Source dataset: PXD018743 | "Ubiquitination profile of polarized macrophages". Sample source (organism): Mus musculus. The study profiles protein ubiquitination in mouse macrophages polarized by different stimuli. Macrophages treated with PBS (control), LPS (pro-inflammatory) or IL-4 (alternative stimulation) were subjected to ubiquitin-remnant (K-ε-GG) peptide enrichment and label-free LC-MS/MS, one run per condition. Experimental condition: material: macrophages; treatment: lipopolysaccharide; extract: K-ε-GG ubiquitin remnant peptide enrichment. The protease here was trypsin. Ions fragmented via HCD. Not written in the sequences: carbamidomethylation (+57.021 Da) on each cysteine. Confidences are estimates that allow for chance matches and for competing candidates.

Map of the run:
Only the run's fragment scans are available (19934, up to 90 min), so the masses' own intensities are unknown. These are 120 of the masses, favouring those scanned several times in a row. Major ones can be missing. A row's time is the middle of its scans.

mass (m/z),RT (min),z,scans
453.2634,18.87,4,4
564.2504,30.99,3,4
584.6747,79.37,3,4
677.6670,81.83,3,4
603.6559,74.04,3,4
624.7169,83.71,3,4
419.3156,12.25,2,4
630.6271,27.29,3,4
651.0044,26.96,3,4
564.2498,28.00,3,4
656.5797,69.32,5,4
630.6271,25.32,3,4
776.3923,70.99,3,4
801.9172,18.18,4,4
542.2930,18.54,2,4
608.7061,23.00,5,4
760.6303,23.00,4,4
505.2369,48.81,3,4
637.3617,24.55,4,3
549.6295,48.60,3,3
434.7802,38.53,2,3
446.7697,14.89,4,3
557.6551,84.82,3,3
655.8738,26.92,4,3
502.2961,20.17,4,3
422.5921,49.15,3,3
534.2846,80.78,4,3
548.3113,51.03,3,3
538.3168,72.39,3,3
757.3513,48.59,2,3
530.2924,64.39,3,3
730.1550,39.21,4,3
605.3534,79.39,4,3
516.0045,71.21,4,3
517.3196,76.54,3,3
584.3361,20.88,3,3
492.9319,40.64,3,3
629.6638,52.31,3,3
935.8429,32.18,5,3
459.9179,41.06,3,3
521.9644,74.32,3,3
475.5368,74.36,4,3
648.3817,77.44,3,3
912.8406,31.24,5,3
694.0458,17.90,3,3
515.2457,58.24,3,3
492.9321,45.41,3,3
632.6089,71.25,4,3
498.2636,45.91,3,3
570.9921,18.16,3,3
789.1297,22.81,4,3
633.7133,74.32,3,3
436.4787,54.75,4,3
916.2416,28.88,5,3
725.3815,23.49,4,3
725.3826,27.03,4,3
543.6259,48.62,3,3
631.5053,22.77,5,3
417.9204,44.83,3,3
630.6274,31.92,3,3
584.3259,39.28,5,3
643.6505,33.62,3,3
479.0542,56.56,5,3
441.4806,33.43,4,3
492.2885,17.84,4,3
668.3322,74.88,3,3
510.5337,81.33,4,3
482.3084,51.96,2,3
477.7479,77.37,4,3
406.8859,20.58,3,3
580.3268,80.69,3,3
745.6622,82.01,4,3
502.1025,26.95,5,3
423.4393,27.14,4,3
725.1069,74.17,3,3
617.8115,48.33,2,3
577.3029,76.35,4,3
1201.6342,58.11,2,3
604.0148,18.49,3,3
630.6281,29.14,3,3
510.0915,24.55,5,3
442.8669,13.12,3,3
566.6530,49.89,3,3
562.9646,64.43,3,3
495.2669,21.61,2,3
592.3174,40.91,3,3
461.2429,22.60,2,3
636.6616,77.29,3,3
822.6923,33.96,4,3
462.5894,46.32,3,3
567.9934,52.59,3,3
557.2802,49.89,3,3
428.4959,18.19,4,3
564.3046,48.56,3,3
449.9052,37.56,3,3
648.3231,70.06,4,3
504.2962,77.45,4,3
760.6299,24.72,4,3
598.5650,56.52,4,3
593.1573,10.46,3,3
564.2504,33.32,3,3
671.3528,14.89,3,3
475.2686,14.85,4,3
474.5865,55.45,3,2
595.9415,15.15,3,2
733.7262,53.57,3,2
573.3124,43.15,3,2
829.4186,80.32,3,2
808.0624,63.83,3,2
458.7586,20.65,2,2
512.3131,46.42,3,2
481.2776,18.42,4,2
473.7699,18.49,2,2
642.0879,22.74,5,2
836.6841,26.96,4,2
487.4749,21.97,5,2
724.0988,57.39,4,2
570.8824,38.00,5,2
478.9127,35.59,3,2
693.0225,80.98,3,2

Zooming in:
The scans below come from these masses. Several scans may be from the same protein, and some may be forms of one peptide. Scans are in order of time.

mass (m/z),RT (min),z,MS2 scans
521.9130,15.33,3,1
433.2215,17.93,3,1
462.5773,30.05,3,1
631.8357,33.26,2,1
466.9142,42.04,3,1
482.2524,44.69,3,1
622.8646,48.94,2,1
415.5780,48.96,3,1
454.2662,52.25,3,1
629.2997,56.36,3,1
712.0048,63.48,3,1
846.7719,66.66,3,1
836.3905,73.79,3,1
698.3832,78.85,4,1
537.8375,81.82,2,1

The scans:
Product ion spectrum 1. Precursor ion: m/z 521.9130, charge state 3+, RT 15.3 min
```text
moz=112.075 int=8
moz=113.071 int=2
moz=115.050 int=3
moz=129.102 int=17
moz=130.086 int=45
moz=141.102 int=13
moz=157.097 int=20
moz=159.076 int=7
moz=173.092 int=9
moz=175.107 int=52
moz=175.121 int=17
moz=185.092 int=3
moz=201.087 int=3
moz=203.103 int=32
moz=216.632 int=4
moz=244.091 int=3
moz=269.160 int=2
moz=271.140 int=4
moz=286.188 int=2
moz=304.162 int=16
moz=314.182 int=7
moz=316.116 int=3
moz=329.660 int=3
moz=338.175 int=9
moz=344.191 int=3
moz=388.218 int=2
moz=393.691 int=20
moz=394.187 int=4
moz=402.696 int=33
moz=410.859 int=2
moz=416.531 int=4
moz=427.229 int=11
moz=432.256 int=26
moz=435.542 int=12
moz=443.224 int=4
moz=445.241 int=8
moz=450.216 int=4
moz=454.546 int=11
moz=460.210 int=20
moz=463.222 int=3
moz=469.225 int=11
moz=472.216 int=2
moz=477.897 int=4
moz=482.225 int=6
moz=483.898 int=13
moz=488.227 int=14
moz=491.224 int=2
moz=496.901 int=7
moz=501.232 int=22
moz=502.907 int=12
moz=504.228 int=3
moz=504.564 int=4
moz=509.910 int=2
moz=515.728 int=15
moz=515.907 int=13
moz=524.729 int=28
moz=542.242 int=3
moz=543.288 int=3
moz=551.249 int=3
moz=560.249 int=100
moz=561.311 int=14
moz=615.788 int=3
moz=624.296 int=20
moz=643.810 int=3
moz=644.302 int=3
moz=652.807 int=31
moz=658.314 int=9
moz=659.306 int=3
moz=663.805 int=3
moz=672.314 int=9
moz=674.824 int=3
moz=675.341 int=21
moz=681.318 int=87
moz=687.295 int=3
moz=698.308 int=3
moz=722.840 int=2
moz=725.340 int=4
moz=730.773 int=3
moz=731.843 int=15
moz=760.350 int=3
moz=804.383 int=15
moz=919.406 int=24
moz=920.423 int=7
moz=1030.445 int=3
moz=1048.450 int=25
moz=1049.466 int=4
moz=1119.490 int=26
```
Labelled peaks:
175.12	y(1)
304.16	y(2)
432.26	y(3)
216.63	y(3) 2+
675.34	y(5)
338.18	y(5) 2+
804.38	y(6)
402.70	y(6) 2+
919.41	y(7)
460.21	y(7) 2+
1048.45	y(8)
524.73	y(8) 2+
1119.49	y(9)
560.25	y(9) 2+
681.32	y(10) 2+
454.55	y(10) 3+
731.84	y(11) 2+
488.23	y(11) 3+
203.10	b(2)
445.24	b(3)
760.35	b(6)
543.29	y(4)-H2O
658.31	y(5)-NH3
329.66	y(5)-NH3 2+
393.69	y(6)-H2O 2+
394.19	y(6)-NH3 2+
1030.45	y(8)-H2O
515.73	y(8)-H2O 2+
551.25	y(9)-H2O 2+
672.31	y(10)-H2O 2+
722.84	y(11)-H2O 2+
185.09	b(2)-H2O
427.23	b(3)-H2O
175.11	a(2)
515.91	prec-H2O 3+
173.09	AE-CO internal
201.09	AE internal
244.09	EN internal
286.19	K[GG]A-CO internal
314.18	K[GG]A internal
316.12	AED internal
344.19	TK[GG] internal
443.22	K[GG]AE internal
501.23	ENEK internal
Possible sequences: {"TTK[GG]AEDENEKER": 0.99}

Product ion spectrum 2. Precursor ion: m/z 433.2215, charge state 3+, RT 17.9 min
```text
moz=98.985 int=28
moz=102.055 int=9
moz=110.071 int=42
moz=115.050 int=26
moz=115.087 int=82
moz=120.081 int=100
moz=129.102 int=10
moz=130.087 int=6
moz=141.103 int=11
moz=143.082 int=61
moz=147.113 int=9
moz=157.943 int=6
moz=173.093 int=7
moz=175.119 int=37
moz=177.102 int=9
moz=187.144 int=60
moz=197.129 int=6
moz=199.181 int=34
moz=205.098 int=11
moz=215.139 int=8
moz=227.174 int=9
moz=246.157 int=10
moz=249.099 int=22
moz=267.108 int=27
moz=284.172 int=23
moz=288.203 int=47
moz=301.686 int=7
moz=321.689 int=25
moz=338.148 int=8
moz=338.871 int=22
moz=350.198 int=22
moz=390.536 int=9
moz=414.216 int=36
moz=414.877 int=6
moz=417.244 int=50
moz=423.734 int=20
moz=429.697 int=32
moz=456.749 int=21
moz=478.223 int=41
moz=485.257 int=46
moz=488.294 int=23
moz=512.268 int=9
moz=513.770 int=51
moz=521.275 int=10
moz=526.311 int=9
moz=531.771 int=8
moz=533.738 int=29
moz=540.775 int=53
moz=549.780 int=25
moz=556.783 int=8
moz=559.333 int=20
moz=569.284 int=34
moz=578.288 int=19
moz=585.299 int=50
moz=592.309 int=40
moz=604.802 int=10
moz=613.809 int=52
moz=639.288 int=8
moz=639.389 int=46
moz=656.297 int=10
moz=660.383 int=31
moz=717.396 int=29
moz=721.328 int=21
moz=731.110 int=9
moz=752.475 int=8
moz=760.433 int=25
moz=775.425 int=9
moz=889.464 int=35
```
Labelled peaks:
175.12	y(1)
288.20	y(2)
417.24	y(3)
760.43	y(5)
889.46	y(6)
513.77	y(7) 2+
578.29	y(8) 2+
613.81	y(9) 2+
143.08	b(2)
205.10	b(4) 2+
569.28	y(8)-H2O 2+
604.80	y(9)-H2O 2+
115.09	a(2)
338.15	AEH internal
102.06	imm. E
110.07	imm. H
Possible sequences: {"AAEHETK[GG]ELR": 0.99}

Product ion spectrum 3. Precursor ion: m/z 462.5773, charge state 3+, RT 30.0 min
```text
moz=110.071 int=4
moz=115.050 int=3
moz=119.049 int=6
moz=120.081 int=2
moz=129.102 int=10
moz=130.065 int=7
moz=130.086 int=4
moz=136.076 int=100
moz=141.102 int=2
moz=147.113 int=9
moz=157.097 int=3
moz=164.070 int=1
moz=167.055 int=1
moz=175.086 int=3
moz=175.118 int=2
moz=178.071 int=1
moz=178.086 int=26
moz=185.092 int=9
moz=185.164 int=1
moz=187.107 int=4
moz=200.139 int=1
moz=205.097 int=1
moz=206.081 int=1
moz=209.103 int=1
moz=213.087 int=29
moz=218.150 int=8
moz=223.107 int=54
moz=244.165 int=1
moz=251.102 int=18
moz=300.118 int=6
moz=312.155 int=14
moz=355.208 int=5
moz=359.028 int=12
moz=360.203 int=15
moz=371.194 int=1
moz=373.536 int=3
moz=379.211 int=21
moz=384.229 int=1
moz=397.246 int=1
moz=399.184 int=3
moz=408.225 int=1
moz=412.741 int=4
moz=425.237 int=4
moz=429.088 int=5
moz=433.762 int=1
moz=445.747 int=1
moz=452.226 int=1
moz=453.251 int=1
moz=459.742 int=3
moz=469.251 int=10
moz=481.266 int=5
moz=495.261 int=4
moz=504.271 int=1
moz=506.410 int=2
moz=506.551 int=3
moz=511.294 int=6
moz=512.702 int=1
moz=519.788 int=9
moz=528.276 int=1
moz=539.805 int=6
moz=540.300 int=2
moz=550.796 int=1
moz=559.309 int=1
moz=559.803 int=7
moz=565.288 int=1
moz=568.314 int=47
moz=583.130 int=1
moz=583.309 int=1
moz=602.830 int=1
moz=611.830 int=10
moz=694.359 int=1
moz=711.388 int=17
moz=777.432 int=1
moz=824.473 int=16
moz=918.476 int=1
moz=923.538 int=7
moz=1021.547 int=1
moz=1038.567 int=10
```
Labelled peaks:
147.11	y(1)
218.15	y(2)
355.21	y(3)
469.25	y(4)
711.39	y(5)
824.47	y(6)
412.74	y(6) 2+
923.54	y(7)
1038.57	y(8)
519.79	y(8) 2+
568.31	y(9) 2+
379.21	y(9) 3+
611.83	y(10) 2+
408.23	y(10) 3+
251.10	b(2)
129.10	y(1)-H2O
130.09	y(1)-NH3
200.14	y(2)-H2O
452.23	y(4)-NH3
694.36	y(5)-NH3
1021.55	y(8)-NH3
559.31	y(9)-H2O 2+
559.80	y(9)-NH3 2+
602.83	y(10)-H2O 2+
223.11	a(2)
157.10	SP-CO internal
185.09	SP internal
209.10	HA internal
213.09	PD internal
300.12	SPD internal
312.16	PDV internal
399.18	SPDV internal
425.24	PDVL internal
110.07	imm. H
136.08	imm. Y
Possible sequences: {"YSPDVLK[GG]NHAK": 0.99}

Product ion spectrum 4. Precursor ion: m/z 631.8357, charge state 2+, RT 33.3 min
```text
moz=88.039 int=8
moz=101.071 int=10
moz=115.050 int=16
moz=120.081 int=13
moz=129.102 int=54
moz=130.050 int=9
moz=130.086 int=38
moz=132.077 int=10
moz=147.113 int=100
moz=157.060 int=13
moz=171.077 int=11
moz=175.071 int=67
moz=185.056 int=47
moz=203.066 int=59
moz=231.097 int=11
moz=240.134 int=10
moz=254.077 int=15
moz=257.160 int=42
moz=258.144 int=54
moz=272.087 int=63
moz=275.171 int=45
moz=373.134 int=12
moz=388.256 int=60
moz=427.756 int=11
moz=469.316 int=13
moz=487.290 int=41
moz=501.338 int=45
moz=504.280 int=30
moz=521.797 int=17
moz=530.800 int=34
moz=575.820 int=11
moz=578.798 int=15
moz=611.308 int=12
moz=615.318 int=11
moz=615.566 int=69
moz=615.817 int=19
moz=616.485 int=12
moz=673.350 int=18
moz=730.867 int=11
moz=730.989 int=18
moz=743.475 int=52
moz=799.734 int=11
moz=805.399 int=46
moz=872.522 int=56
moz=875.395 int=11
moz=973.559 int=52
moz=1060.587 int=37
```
Labelled peaks:
147.11	y(1)
275.17	y(2)
388.26	y(3)
501.34	y(4)
743.48	y(5)
872.52	y(6)
973.56	y(7)
487.29	y(7) 2+
1060.59	y(8)
530.80	y(8) 2+
203.07	b(2)
875.40	b(7)
129.10	y(1)-H2O
130.09	y(1)-NH3
257.16	y(2)-H2O
258.14	y(2)-NH3
427.76	y(6)-H2O 2+
521.80	y(8)-H2O 2+
185.06	b(2)-H2O
272.09	b(3)-H2O
373.13	b(4)-H2O
88.04	a(1)
175.07	a(2)
231.10	TE internal
101.07	imm. Q
Possible sequences: {"DSSTEK[GG]LLQK": 0.99}

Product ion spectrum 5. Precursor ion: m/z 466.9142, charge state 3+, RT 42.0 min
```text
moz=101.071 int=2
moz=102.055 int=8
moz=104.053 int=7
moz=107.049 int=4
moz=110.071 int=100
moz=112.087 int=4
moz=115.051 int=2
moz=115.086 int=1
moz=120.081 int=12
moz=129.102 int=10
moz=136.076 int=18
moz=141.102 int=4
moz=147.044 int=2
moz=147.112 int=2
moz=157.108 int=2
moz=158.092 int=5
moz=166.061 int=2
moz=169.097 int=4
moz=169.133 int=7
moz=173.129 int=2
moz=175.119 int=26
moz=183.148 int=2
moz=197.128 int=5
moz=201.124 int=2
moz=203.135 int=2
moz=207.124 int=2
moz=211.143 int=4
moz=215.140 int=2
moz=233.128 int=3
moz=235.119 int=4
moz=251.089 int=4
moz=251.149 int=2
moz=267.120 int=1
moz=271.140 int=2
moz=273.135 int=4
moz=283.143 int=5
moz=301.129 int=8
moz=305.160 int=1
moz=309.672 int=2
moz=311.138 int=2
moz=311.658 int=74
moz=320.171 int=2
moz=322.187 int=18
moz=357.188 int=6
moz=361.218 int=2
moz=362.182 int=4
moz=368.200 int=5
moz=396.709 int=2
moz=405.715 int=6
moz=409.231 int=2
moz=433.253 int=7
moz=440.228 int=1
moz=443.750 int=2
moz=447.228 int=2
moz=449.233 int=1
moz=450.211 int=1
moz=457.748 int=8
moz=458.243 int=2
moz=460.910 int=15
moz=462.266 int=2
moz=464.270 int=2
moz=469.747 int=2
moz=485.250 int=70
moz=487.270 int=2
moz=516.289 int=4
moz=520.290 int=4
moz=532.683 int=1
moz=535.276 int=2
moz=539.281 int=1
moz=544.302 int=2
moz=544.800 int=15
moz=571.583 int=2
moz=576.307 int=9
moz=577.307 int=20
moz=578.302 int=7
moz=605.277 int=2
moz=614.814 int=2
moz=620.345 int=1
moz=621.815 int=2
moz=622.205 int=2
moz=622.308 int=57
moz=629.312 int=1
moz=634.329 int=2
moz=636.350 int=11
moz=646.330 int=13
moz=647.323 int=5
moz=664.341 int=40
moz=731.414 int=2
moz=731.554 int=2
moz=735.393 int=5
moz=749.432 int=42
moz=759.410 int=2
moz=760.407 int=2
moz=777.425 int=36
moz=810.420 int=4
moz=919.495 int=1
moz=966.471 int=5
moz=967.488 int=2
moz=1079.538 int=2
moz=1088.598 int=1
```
Labelled peaks:
175.12	y(1)
462.27	y(4)
622.31	y(5)
311.66	y(5) 2+
735.39	y(6)
368.20	y(6) 2+
396.71	y(7) 2+
664.34	b(5)
777.43	b(6)
157.11	y(1)-H2O
158.09	y(1)-NH3
605.28	y(5)-NH3
646.33	b(5)-H2O
647.32	b(5)-NH3
760.41	b(6)-NH3
460.91	prec-H2O 3+
101.07	imm. Q
112.09	imm. R-NH3
Possible sequences: {"[Gln->pyro-Glu]-QPK[GG]RGLCSSLR": 0.80, "none of these": 0.20}

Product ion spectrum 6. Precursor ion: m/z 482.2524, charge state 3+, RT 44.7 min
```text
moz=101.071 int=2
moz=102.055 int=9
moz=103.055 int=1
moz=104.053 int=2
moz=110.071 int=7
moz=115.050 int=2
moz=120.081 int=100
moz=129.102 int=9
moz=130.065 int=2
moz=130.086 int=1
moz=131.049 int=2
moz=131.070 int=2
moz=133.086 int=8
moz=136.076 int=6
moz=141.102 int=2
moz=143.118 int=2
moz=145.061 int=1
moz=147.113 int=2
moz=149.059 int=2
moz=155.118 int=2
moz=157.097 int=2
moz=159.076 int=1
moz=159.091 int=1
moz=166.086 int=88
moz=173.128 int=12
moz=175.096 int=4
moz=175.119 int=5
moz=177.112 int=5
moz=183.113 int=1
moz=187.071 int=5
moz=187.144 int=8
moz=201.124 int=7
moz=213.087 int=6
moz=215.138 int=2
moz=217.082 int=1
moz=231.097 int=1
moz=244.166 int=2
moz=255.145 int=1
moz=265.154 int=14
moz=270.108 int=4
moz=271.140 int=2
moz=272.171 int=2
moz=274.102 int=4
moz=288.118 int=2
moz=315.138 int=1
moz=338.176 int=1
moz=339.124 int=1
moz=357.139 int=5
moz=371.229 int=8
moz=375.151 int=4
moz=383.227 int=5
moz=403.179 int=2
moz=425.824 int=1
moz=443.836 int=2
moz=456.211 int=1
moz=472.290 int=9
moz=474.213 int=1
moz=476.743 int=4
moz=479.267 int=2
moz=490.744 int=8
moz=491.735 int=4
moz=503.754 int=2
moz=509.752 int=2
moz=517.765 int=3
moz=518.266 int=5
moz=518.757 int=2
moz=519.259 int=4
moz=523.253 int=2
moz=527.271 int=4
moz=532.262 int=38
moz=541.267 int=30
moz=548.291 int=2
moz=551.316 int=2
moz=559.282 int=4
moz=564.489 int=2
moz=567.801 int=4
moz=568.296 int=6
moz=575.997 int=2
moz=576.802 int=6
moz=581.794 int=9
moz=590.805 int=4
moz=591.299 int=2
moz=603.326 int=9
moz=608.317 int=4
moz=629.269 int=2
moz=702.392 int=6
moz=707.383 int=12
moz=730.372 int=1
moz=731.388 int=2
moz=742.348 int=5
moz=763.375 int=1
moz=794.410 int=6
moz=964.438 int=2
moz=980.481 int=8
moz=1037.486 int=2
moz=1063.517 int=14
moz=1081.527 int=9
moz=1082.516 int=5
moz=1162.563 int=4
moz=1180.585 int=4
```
Labelled peaks:
166.09	y(1)
265.15	y(2)
479.27	b(3)
608.32	b(4)
707.38	b(5)
794.41	b(6)
980.48	b(8)
490.74	b(8) 2+
1081.53	b(9)
541.27	b(9) 2+
1180.59	b(10)
590.81	b(10) 2+
1063.52	b(9)-H2O
532.26	b(9)-H2O 2+
581.79	b(10)-H2O 2+
145.06	SG internal
159.08	GE-CO internal
173.13	TV-CO internal
183.11	TV-H2O internal
187.07	GE internal
201.12	TV internal
213.09	ET-H2O internal
231.10	ET internal
270.11	GET-H2O internal
274.10	SGE internal
288.12	GET internal
375.15	SGET internal
102.06	imm. E
110.07	imm. H
120.08	imm. F
Possible sequences: {"VK[GG]HEVSGETVVF": 0.99}

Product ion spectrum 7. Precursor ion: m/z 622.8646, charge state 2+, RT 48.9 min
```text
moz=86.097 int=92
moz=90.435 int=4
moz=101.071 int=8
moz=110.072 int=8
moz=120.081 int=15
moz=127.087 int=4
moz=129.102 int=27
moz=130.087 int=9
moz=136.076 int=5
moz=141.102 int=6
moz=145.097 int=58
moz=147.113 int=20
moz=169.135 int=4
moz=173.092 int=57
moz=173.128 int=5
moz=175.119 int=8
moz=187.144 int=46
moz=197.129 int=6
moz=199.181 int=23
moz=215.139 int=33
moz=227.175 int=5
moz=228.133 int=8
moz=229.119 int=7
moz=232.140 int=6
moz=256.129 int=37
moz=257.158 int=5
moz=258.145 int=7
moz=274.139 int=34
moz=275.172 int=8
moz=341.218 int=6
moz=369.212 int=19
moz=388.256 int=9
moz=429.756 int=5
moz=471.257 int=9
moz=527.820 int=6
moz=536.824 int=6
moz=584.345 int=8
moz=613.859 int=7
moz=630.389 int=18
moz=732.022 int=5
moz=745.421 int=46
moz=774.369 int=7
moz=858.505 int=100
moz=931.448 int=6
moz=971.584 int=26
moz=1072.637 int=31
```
Labelled peaks:
147.11	y(1)
275.17	y(2)
388.26	y(3)
630.39	y(4)
745.42	y(5)
858.51	y(6)
429.76	y(6) 2+
971.58	y(7)
1072.64	y(8)
536.82	y(8) 2+
173.09	b(2)
274.14	b(3)
129.10	y(1)-H2O
130.09	y(1)-NH3
258.15	y(2)-NH3
527.82	y(8)-H2O 2+
256.13	b(3)-H2O
369.21	b(4)-H2O
145.10	a(2)
613.86	prec-H2O 2+
187.14	TI-CO internal
197.13	TI-H2O internal
199.18	IL-CO internal
215.14	TI internal
227.18	IL internal
229.12	LD internal
471.26	LDK[GG] internal
584.35	ILDK[GG] internal
86.10	imm. L/I
101.07	imm. Q
Possible sequences: {"TATILDK[GG]LQK": 0.99}

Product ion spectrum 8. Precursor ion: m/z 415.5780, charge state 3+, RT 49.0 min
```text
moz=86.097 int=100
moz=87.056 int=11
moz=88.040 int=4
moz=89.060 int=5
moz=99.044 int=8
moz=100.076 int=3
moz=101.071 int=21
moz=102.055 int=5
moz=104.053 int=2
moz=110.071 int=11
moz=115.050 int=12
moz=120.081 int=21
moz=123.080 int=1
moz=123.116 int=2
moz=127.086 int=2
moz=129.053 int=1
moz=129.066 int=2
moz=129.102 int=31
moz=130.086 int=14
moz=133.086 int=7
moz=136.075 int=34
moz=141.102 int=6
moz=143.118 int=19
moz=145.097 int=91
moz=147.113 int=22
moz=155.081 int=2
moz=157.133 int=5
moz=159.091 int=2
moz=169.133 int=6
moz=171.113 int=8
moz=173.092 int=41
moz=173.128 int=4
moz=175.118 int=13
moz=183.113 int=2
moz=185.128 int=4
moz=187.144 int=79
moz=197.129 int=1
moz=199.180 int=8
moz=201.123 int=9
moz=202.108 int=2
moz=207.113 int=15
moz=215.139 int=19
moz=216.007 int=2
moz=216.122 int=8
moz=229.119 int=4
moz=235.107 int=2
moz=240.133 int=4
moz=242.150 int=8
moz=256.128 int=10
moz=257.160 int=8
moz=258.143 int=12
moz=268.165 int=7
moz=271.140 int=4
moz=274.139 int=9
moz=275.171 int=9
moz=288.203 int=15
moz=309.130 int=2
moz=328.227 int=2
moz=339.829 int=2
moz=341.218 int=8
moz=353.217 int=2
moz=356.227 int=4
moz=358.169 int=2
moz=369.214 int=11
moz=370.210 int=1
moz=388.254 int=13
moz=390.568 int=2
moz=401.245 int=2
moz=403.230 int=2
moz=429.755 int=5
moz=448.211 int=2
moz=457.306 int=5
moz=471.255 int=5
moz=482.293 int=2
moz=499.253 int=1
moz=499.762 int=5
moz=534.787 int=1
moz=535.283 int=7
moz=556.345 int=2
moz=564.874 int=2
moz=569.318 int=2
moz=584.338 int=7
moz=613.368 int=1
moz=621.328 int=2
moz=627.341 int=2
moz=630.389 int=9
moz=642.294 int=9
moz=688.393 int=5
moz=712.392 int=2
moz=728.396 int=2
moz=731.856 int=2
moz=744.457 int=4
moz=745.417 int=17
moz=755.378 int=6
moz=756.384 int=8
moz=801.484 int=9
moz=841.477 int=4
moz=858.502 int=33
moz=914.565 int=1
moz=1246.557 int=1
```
The same neutral mass as scan 7, at another charge and at about the same time. Recurring here: that scan's b(3), y(1), y(2), y(3), y(4), y(5), y(6) and y(6) 2+.
Labelled peaks:
147.11	y(1)
275.17	y(2)
388.25	y(3)
630.39	y(4)
745.42	y(5)
858.50	y(6)
429.76	y(6) 2+
173.09	b(2)
274.14	b(3)
129.10	y(1)-H2O
130.09	y(1)-NH3
257.16	y(2)-H2O
258.14	y(2)-NH3
613.37	y(4)-NH3
728.40	y(5)-NH3
841.48	y(6)-NH3
155.08	b(2)-H2O
256.13	b(3)-H2O
369.21	b(4)-H2O
482.29	b(5)-H2O
145.10	a(2)
187.14	TI-CO internal
197.13	TI-H2O internal
201.12	LD-CO internal
215.14	TI internal
229.12	LD internal
242.15	LQ internal
356.23	K[GG]L internal
358.17	DK[GG] internal
471.26	LDK[GG] internal
584.34	ILDK[GG] internal
86.10	imm. L/I
88.04	imm. D
101.07	imm. Q
Possible sequences: {"TATILDK[GG]LQK": 0.99}

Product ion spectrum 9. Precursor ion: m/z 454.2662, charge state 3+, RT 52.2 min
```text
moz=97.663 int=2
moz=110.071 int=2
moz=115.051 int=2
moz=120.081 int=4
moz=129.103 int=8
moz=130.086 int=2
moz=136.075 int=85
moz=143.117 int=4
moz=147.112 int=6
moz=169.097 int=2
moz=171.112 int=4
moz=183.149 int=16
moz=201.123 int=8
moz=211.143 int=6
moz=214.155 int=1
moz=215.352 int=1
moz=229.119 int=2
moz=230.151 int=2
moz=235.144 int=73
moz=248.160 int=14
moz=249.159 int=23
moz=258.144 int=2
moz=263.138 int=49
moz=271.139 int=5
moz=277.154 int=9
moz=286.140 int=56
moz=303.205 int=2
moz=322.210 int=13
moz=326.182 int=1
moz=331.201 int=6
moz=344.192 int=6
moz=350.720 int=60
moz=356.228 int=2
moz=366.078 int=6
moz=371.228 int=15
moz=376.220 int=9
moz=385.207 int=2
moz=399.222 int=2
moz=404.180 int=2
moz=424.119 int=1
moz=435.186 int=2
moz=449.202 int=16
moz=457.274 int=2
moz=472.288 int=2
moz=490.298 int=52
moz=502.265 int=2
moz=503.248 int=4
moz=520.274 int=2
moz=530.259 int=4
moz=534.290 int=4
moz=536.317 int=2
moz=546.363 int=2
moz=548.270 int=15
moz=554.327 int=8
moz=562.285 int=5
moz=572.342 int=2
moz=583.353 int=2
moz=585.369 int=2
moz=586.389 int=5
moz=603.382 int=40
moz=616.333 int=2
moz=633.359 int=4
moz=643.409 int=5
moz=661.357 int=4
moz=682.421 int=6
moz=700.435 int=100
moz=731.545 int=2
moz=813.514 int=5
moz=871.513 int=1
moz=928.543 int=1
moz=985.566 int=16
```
Labelled peaks:
147.11	y(1)
248.16	y(2)
490.30	y(3)
603.38	y(4)
700.44	y(5)
350.72	y(5) 2+
813.51	y(6)
928.54	y(7)
985.57	y(8)
263.14	b(2)
376.22	b(3)
548.27	b(5)
661.36	b(6)
129.10	y(1)-H2O
130.09	y(1)-NH3
230.15	y(2)-H2O
472.29	y(3)-H2O
585.37	y(4)-H2O
682.42	y(5)-H2O
530.26	b(5)-H2O
235.14	a(2)
520.27	a(5)
633.36	a(6)
143.12	LG-CO internal
171.11	LG internal
183.15	IP-CO internal
201.12	DI-CO internal
211.14	IP internal
229.12	DI internal
249.16	YL-CO internal
277.15	YL internal
286.14	LGD internal
326.18	K[GG]T-H2O internal
344.19	K[GG]T internal
356.23	LK[GG] internal
399.22	LGDI internal
449.20	YLGD internal
457.27	LK[GG]T internal
554.33	PLK[GG]T internal
136.08	imm. Y
Possible sequences: {"VYLGDIPLK[GG]TK": 0.99}

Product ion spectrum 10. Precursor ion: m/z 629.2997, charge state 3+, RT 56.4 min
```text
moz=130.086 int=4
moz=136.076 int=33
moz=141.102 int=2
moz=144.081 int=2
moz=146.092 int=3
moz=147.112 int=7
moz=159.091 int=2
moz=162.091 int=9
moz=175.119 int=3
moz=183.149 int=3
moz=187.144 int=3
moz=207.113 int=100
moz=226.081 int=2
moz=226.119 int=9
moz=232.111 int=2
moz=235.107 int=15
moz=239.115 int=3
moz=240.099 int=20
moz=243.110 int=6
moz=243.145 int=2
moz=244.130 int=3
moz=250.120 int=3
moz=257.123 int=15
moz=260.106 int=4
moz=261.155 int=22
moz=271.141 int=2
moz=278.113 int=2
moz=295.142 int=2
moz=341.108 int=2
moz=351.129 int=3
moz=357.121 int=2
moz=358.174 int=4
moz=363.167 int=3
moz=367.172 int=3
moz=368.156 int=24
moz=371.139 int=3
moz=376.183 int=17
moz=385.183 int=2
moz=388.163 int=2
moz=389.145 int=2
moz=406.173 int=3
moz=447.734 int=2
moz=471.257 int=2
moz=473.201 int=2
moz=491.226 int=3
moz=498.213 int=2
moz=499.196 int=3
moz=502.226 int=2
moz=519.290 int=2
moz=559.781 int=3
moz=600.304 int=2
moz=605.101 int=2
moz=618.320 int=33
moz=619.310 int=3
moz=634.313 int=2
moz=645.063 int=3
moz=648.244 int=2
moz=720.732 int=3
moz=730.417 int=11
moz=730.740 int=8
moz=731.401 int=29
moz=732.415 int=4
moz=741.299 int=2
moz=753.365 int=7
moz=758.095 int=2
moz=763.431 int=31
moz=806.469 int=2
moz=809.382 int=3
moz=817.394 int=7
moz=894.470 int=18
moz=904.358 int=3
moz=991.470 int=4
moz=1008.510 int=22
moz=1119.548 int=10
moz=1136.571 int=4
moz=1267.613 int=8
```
Labelled peaks:
147.11	y(1)
261.16	y(2)
376.18	y(3)
618.32	y(4)
731.40	y(5)
894.47	y(6)
447.73	y(6) 2+
1008.51	y(7)
1136.57	y(8)
1267.61	y(9)
634.31	y(9) 2+
235.11	b(2)
363.17	b(3)
491.23	b(4)
130.09	y(1)-NH3
243.15	y(2)-H2O
244.13	y(2)-NH3
358.17	y(3)-H2O
600.30	y(4)-H2O
1119.55	y(8)-NH3
559.78	y(8)-H2O 2+
753.37	y(11)-H2O 2+
817.39	y(12)-H2O 2+
207.11	a(2)
232.11	QM-CO internal
243.11	QN internal
250.12	NY-CO internal
257.12	QQ internal
260.11	QM internal
278.11	NY internal
385.18	QQQ internal
388.16	QQM internal
406.17	QNY internal
471.26	LK[GG]D internal
519.29	YLK[GG] internal
136.08	imm. Y
Possible sequences: {"SFQQQMQNYLK[GG]DNK": 0.99}

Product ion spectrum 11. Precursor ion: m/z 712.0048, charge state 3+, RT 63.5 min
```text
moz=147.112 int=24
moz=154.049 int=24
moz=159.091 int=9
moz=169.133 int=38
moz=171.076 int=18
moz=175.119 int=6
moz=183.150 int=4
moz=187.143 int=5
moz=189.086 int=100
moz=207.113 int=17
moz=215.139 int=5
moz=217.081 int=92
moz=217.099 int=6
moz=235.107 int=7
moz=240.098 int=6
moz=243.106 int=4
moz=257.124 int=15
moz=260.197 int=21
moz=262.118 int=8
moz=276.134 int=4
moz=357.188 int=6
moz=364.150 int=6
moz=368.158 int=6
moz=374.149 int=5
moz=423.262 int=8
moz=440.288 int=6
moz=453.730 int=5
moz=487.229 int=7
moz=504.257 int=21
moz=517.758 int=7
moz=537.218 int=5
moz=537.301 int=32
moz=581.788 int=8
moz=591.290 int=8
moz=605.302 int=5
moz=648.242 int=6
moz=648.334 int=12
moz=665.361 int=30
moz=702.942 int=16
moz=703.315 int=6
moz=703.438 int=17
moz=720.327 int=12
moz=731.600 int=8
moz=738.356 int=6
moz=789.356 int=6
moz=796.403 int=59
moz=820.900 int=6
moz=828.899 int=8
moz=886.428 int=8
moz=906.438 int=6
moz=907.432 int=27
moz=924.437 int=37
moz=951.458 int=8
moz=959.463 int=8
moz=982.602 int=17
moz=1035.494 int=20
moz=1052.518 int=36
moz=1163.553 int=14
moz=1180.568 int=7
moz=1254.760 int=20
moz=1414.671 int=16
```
Labelled peaks:
147.11	y(1)
260.20	y(2)
423.26	y(3)
537.30	y(4)
665.36	y(5)
796.40	y(6)
1052.52	y(8)
1180.57	y(9)
1414.67	y(11)
828.90	y(12) 2+
959.46	y(14) 2+
217.08	b(2)
364.15	b(3)
720.33	b(5)
648.33	y(5)-NH3
907.43	y(7)-NH3
1035.49	y(8)-NH3
1163.55	y(9)-NH3
789.36	b(6)-H2O
189.09	a(2)
207.11	SF-CO internal
235.11	SF internal
243.11	QN internal
257.12	QQ internal
262.12	FN internal
276.13	FQ internal
357.19	NK[GG] internal
374.15	MQN internal
504.26	FNK[GG] internal
591.29	FNK[GG]S internal
605.30	K[GG]SFQ internal
Possible sequences: {"SEFNK[GG]SFQQQMQNYLK": 0.99}

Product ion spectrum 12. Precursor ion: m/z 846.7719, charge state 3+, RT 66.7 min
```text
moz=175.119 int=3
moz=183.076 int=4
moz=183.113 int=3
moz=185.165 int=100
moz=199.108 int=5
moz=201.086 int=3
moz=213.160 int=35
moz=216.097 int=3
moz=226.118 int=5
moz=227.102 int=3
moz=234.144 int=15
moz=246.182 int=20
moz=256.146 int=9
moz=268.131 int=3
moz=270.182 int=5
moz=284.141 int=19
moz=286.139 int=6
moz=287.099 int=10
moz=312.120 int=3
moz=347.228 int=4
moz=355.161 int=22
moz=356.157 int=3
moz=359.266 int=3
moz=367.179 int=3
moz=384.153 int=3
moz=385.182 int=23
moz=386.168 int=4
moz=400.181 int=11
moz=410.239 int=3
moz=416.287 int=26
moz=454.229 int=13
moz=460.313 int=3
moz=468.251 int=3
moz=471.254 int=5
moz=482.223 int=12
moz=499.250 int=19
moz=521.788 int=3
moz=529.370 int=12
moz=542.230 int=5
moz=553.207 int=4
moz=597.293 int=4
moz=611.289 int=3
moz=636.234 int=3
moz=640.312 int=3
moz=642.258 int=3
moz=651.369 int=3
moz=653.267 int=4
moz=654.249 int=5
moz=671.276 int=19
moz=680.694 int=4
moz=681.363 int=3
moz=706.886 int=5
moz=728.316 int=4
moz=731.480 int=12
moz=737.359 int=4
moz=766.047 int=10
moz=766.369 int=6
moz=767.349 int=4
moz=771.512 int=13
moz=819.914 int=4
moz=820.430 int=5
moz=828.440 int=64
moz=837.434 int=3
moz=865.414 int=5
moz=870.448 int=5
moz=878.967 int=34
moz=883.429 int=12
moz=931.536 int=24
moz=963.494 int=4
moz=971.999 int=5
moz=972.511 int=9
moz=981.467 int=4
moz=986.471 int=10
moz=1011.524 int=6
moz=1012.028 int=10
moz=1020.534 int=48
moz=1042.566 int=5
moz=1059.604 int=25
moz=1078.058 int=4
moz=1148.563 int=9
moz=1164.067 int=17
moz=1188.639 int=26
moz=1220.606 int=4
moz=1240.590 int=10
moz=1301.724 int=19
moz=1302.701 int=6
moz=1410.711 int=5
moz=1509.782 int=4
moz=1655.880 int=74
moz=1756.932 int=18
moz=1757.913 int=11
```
Labelled peaks:
246.18	y(2)
359.27	y(3)
416.29	y(4)
529.37	y(5)
771.51	y(6)
931.54	y(7)
1059.60	y(8)
1188.64	y(9)
1301.72	y(10)
651.37	y(10) 2+
1655.88	y(13)
828.44	y(13) 2+
1756.93	y(14)
878.97	y(14) 2+
972.00	y(15) 2+
1020.53	y(16) 2+
213.16	b(2)
270.18	b(3)
499.25	b(5)
883.43	b(8)
1042.57	y(8)-NH3
521.79	y(8)-NH3 2+
706.89	y(11)-NH3 2+
870.45	y(14)-NH3 2+
963.49	y(15)-NH3 2+
1011.52	y(16)-H2O 2+
1012.03	y(16)-NH3 2+
482.22	b(5)-NH3
865.41	b(8)-H2O
185.17	a(2)
471.25	a(5)
199.11	TP internal
227.10	PE internal
256.15	PW-CO internal
284.14	PW internal
286.14	IGD internal
287.10	GDN internal
355.16	PEQ internal
384.15	GDNP internal
400.18	IGDN internal
Possible sequences: {"VIGDNPWTPEQLEQCK[GG]LGIVK": 0.99}

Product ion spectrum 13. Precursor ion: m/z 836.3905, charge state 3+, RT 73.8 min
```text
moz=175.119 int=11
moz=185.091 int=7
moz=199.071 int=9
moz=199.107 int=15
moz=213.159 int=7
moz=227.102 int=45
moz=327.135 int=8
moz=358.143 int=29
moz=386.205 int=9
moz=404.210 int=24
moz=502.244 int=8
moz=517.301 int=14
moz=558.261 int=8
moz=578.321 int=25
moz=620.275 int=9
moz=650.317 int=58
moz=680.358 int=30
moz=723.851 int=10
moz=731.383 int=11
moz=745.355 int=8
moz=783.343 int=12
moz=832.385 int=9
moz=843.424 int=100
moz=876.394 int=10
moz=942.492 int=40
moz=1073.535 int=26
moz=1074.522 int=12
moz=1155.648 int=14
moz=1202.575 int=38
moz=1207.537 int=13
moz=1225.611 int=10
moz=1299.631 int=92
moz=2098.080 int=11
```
Labelled peaks:
404.21	y(3)
517.30	y(4)
680.36	y(5)
843.42	y(6)
942.49	y(7)
1073.54	y(8)
1202.58	y(9)
1299.63	y(10)
650.32	y(10) 2+
723.85	y(11) 2+
745.36	b(6)
876.39	b(7)
1207.54	b(10)
832.39	b(14) 2+
386.21	y(3)-H2O
199.07	b(2)-H2O
185.09	PS internal
199.11	PE-CO internal
227.10	PE internal
327.14	YY internal
358.14	PEM internal
502.24	K[GG]QM internal
620.28	PEMVY internal
Possible sequences: {"ESASK[GG]QMPSFPEMVYYIQEK as its M+1 isotope": 0.99}

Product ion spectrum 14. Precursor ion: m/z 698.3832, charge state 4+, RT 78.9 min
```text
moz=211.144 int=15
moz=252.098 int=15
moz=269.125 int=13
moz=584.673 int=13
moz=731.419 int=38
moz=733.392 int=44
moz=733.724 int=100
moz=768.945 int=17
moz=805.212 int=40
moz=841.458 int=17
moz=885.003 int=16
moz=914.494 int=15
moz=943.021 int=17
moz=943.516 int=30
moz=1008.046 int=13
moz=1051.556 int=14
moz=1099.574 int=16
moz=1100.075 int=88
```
Labelled peaks:
731.42	y(6)
768.95	y(12) 2+
914.49	y(15) 2+
943.02	y(16) 2+
1099.57	y(19) 2+
733.39	y(19) 3+
269.13	b(3)
252.10	b(3)-NH3
733.72	y(19) 3+ iso1
943.52	y(16) 2+ iso1
1100.08	y(19) 2+ iso1
Possible sequences: {"NGPLPIPSEGSGFTK[GG]LHLVESLLNR as its M+1 isotope": 0.80, "none of these": 0.20}

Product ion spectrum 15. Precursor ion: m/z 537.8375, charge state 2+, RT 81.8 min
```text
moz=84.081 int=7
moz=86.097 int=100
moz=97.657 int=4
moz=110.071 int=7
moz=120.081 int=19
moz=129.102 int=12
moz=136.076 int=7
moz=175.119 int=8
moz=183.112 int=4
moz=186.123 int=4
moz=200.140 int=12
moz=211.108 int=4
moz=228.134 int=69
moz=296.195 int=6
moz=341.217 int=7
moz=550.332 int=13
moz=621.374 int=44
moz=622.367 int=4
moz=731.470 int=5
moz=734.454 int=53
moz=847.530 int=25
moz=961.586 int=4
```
Labelled peaks:
175.12	y(1)
550.33	y(4)
621.37	y(5)
734.45	y(6)
847.53	y(7)
961.59	y(8)
228.13	b(2)
341.22	b(3)
211.11	b(2)-NH3
200.14	a(2)
86.10	imm. L/I
136.08	imm. Y
Possible sequences: {"LNILALVYR": 0.99}

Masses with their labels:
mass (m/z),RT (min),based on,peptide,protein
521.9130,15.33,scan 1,TTK[GG]AEDENEKER,Ecpas
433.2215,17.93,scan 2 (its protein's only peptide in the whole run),AAEHETK[GG]ELR,Slc43a3 (rests on one peptide)
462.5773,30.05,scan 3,YSPDVLK[GG]NHAK,Ecpas
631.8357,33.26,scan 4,DSSTEK[GG]LLQK,Ecpas
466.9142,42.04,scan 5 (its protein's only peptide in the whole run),[Gln->pyro-Glu]-QPK[GG]RGLCSSLR (uncertain),"Fbxl21, if the peptide is right (rests on one peptide)"
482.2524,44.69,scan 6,VK[GG]HEVSGETVVF,Ecpas
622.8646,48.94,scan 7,TATILDK[GG]LQK,Cd63
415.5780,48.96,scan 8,TATILDK[GG]LQK,Cd63
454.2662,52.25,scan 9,VYLGDIPLK[GG]TK,Ecpas
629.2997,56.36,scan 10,SFQQQMQNYLK[GG]DNK,Cd63
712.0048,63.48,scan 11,SEFNK[GG]SFQQQMQNYLK,Cd63
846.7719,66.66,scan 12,VIGDNPWTPEQLEQCK[GG]LGIVK,Ecpas
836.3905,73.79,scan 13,ESASK[GG]QMPSFPEMVYYIQEK as its M+1 isotope,Ecpas
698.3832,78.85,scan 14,NGPLPIPSEGSGFTK[GG]LHLVESLLNR as its M+1 isotope (uncertain),"Ecpas, if the peptide is right"
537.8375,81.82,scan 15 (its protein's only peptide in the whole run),LNILALVYR,Klc1 (or a close relative) (rests on one peptide)

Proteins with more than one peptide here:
- Scans 1, 3, 4, 6, 9, 12 and 13: 7 peptides of Proteasome adapter and scaffold protein ECM29 (Ecpas, Q6PDI5). These scans cover residues 224-244, 300-310, 543-562, 1033-1044, 1428-1437, 1464-1474 and 1669-1680 of its 1840 residues. Scan 14 may belong here too.
- Scans 7, 8, 10 and 11: 3 peptides of CD63 antigen (Cd63, P41731). These scans cover residues 113-141 of its 238 residues.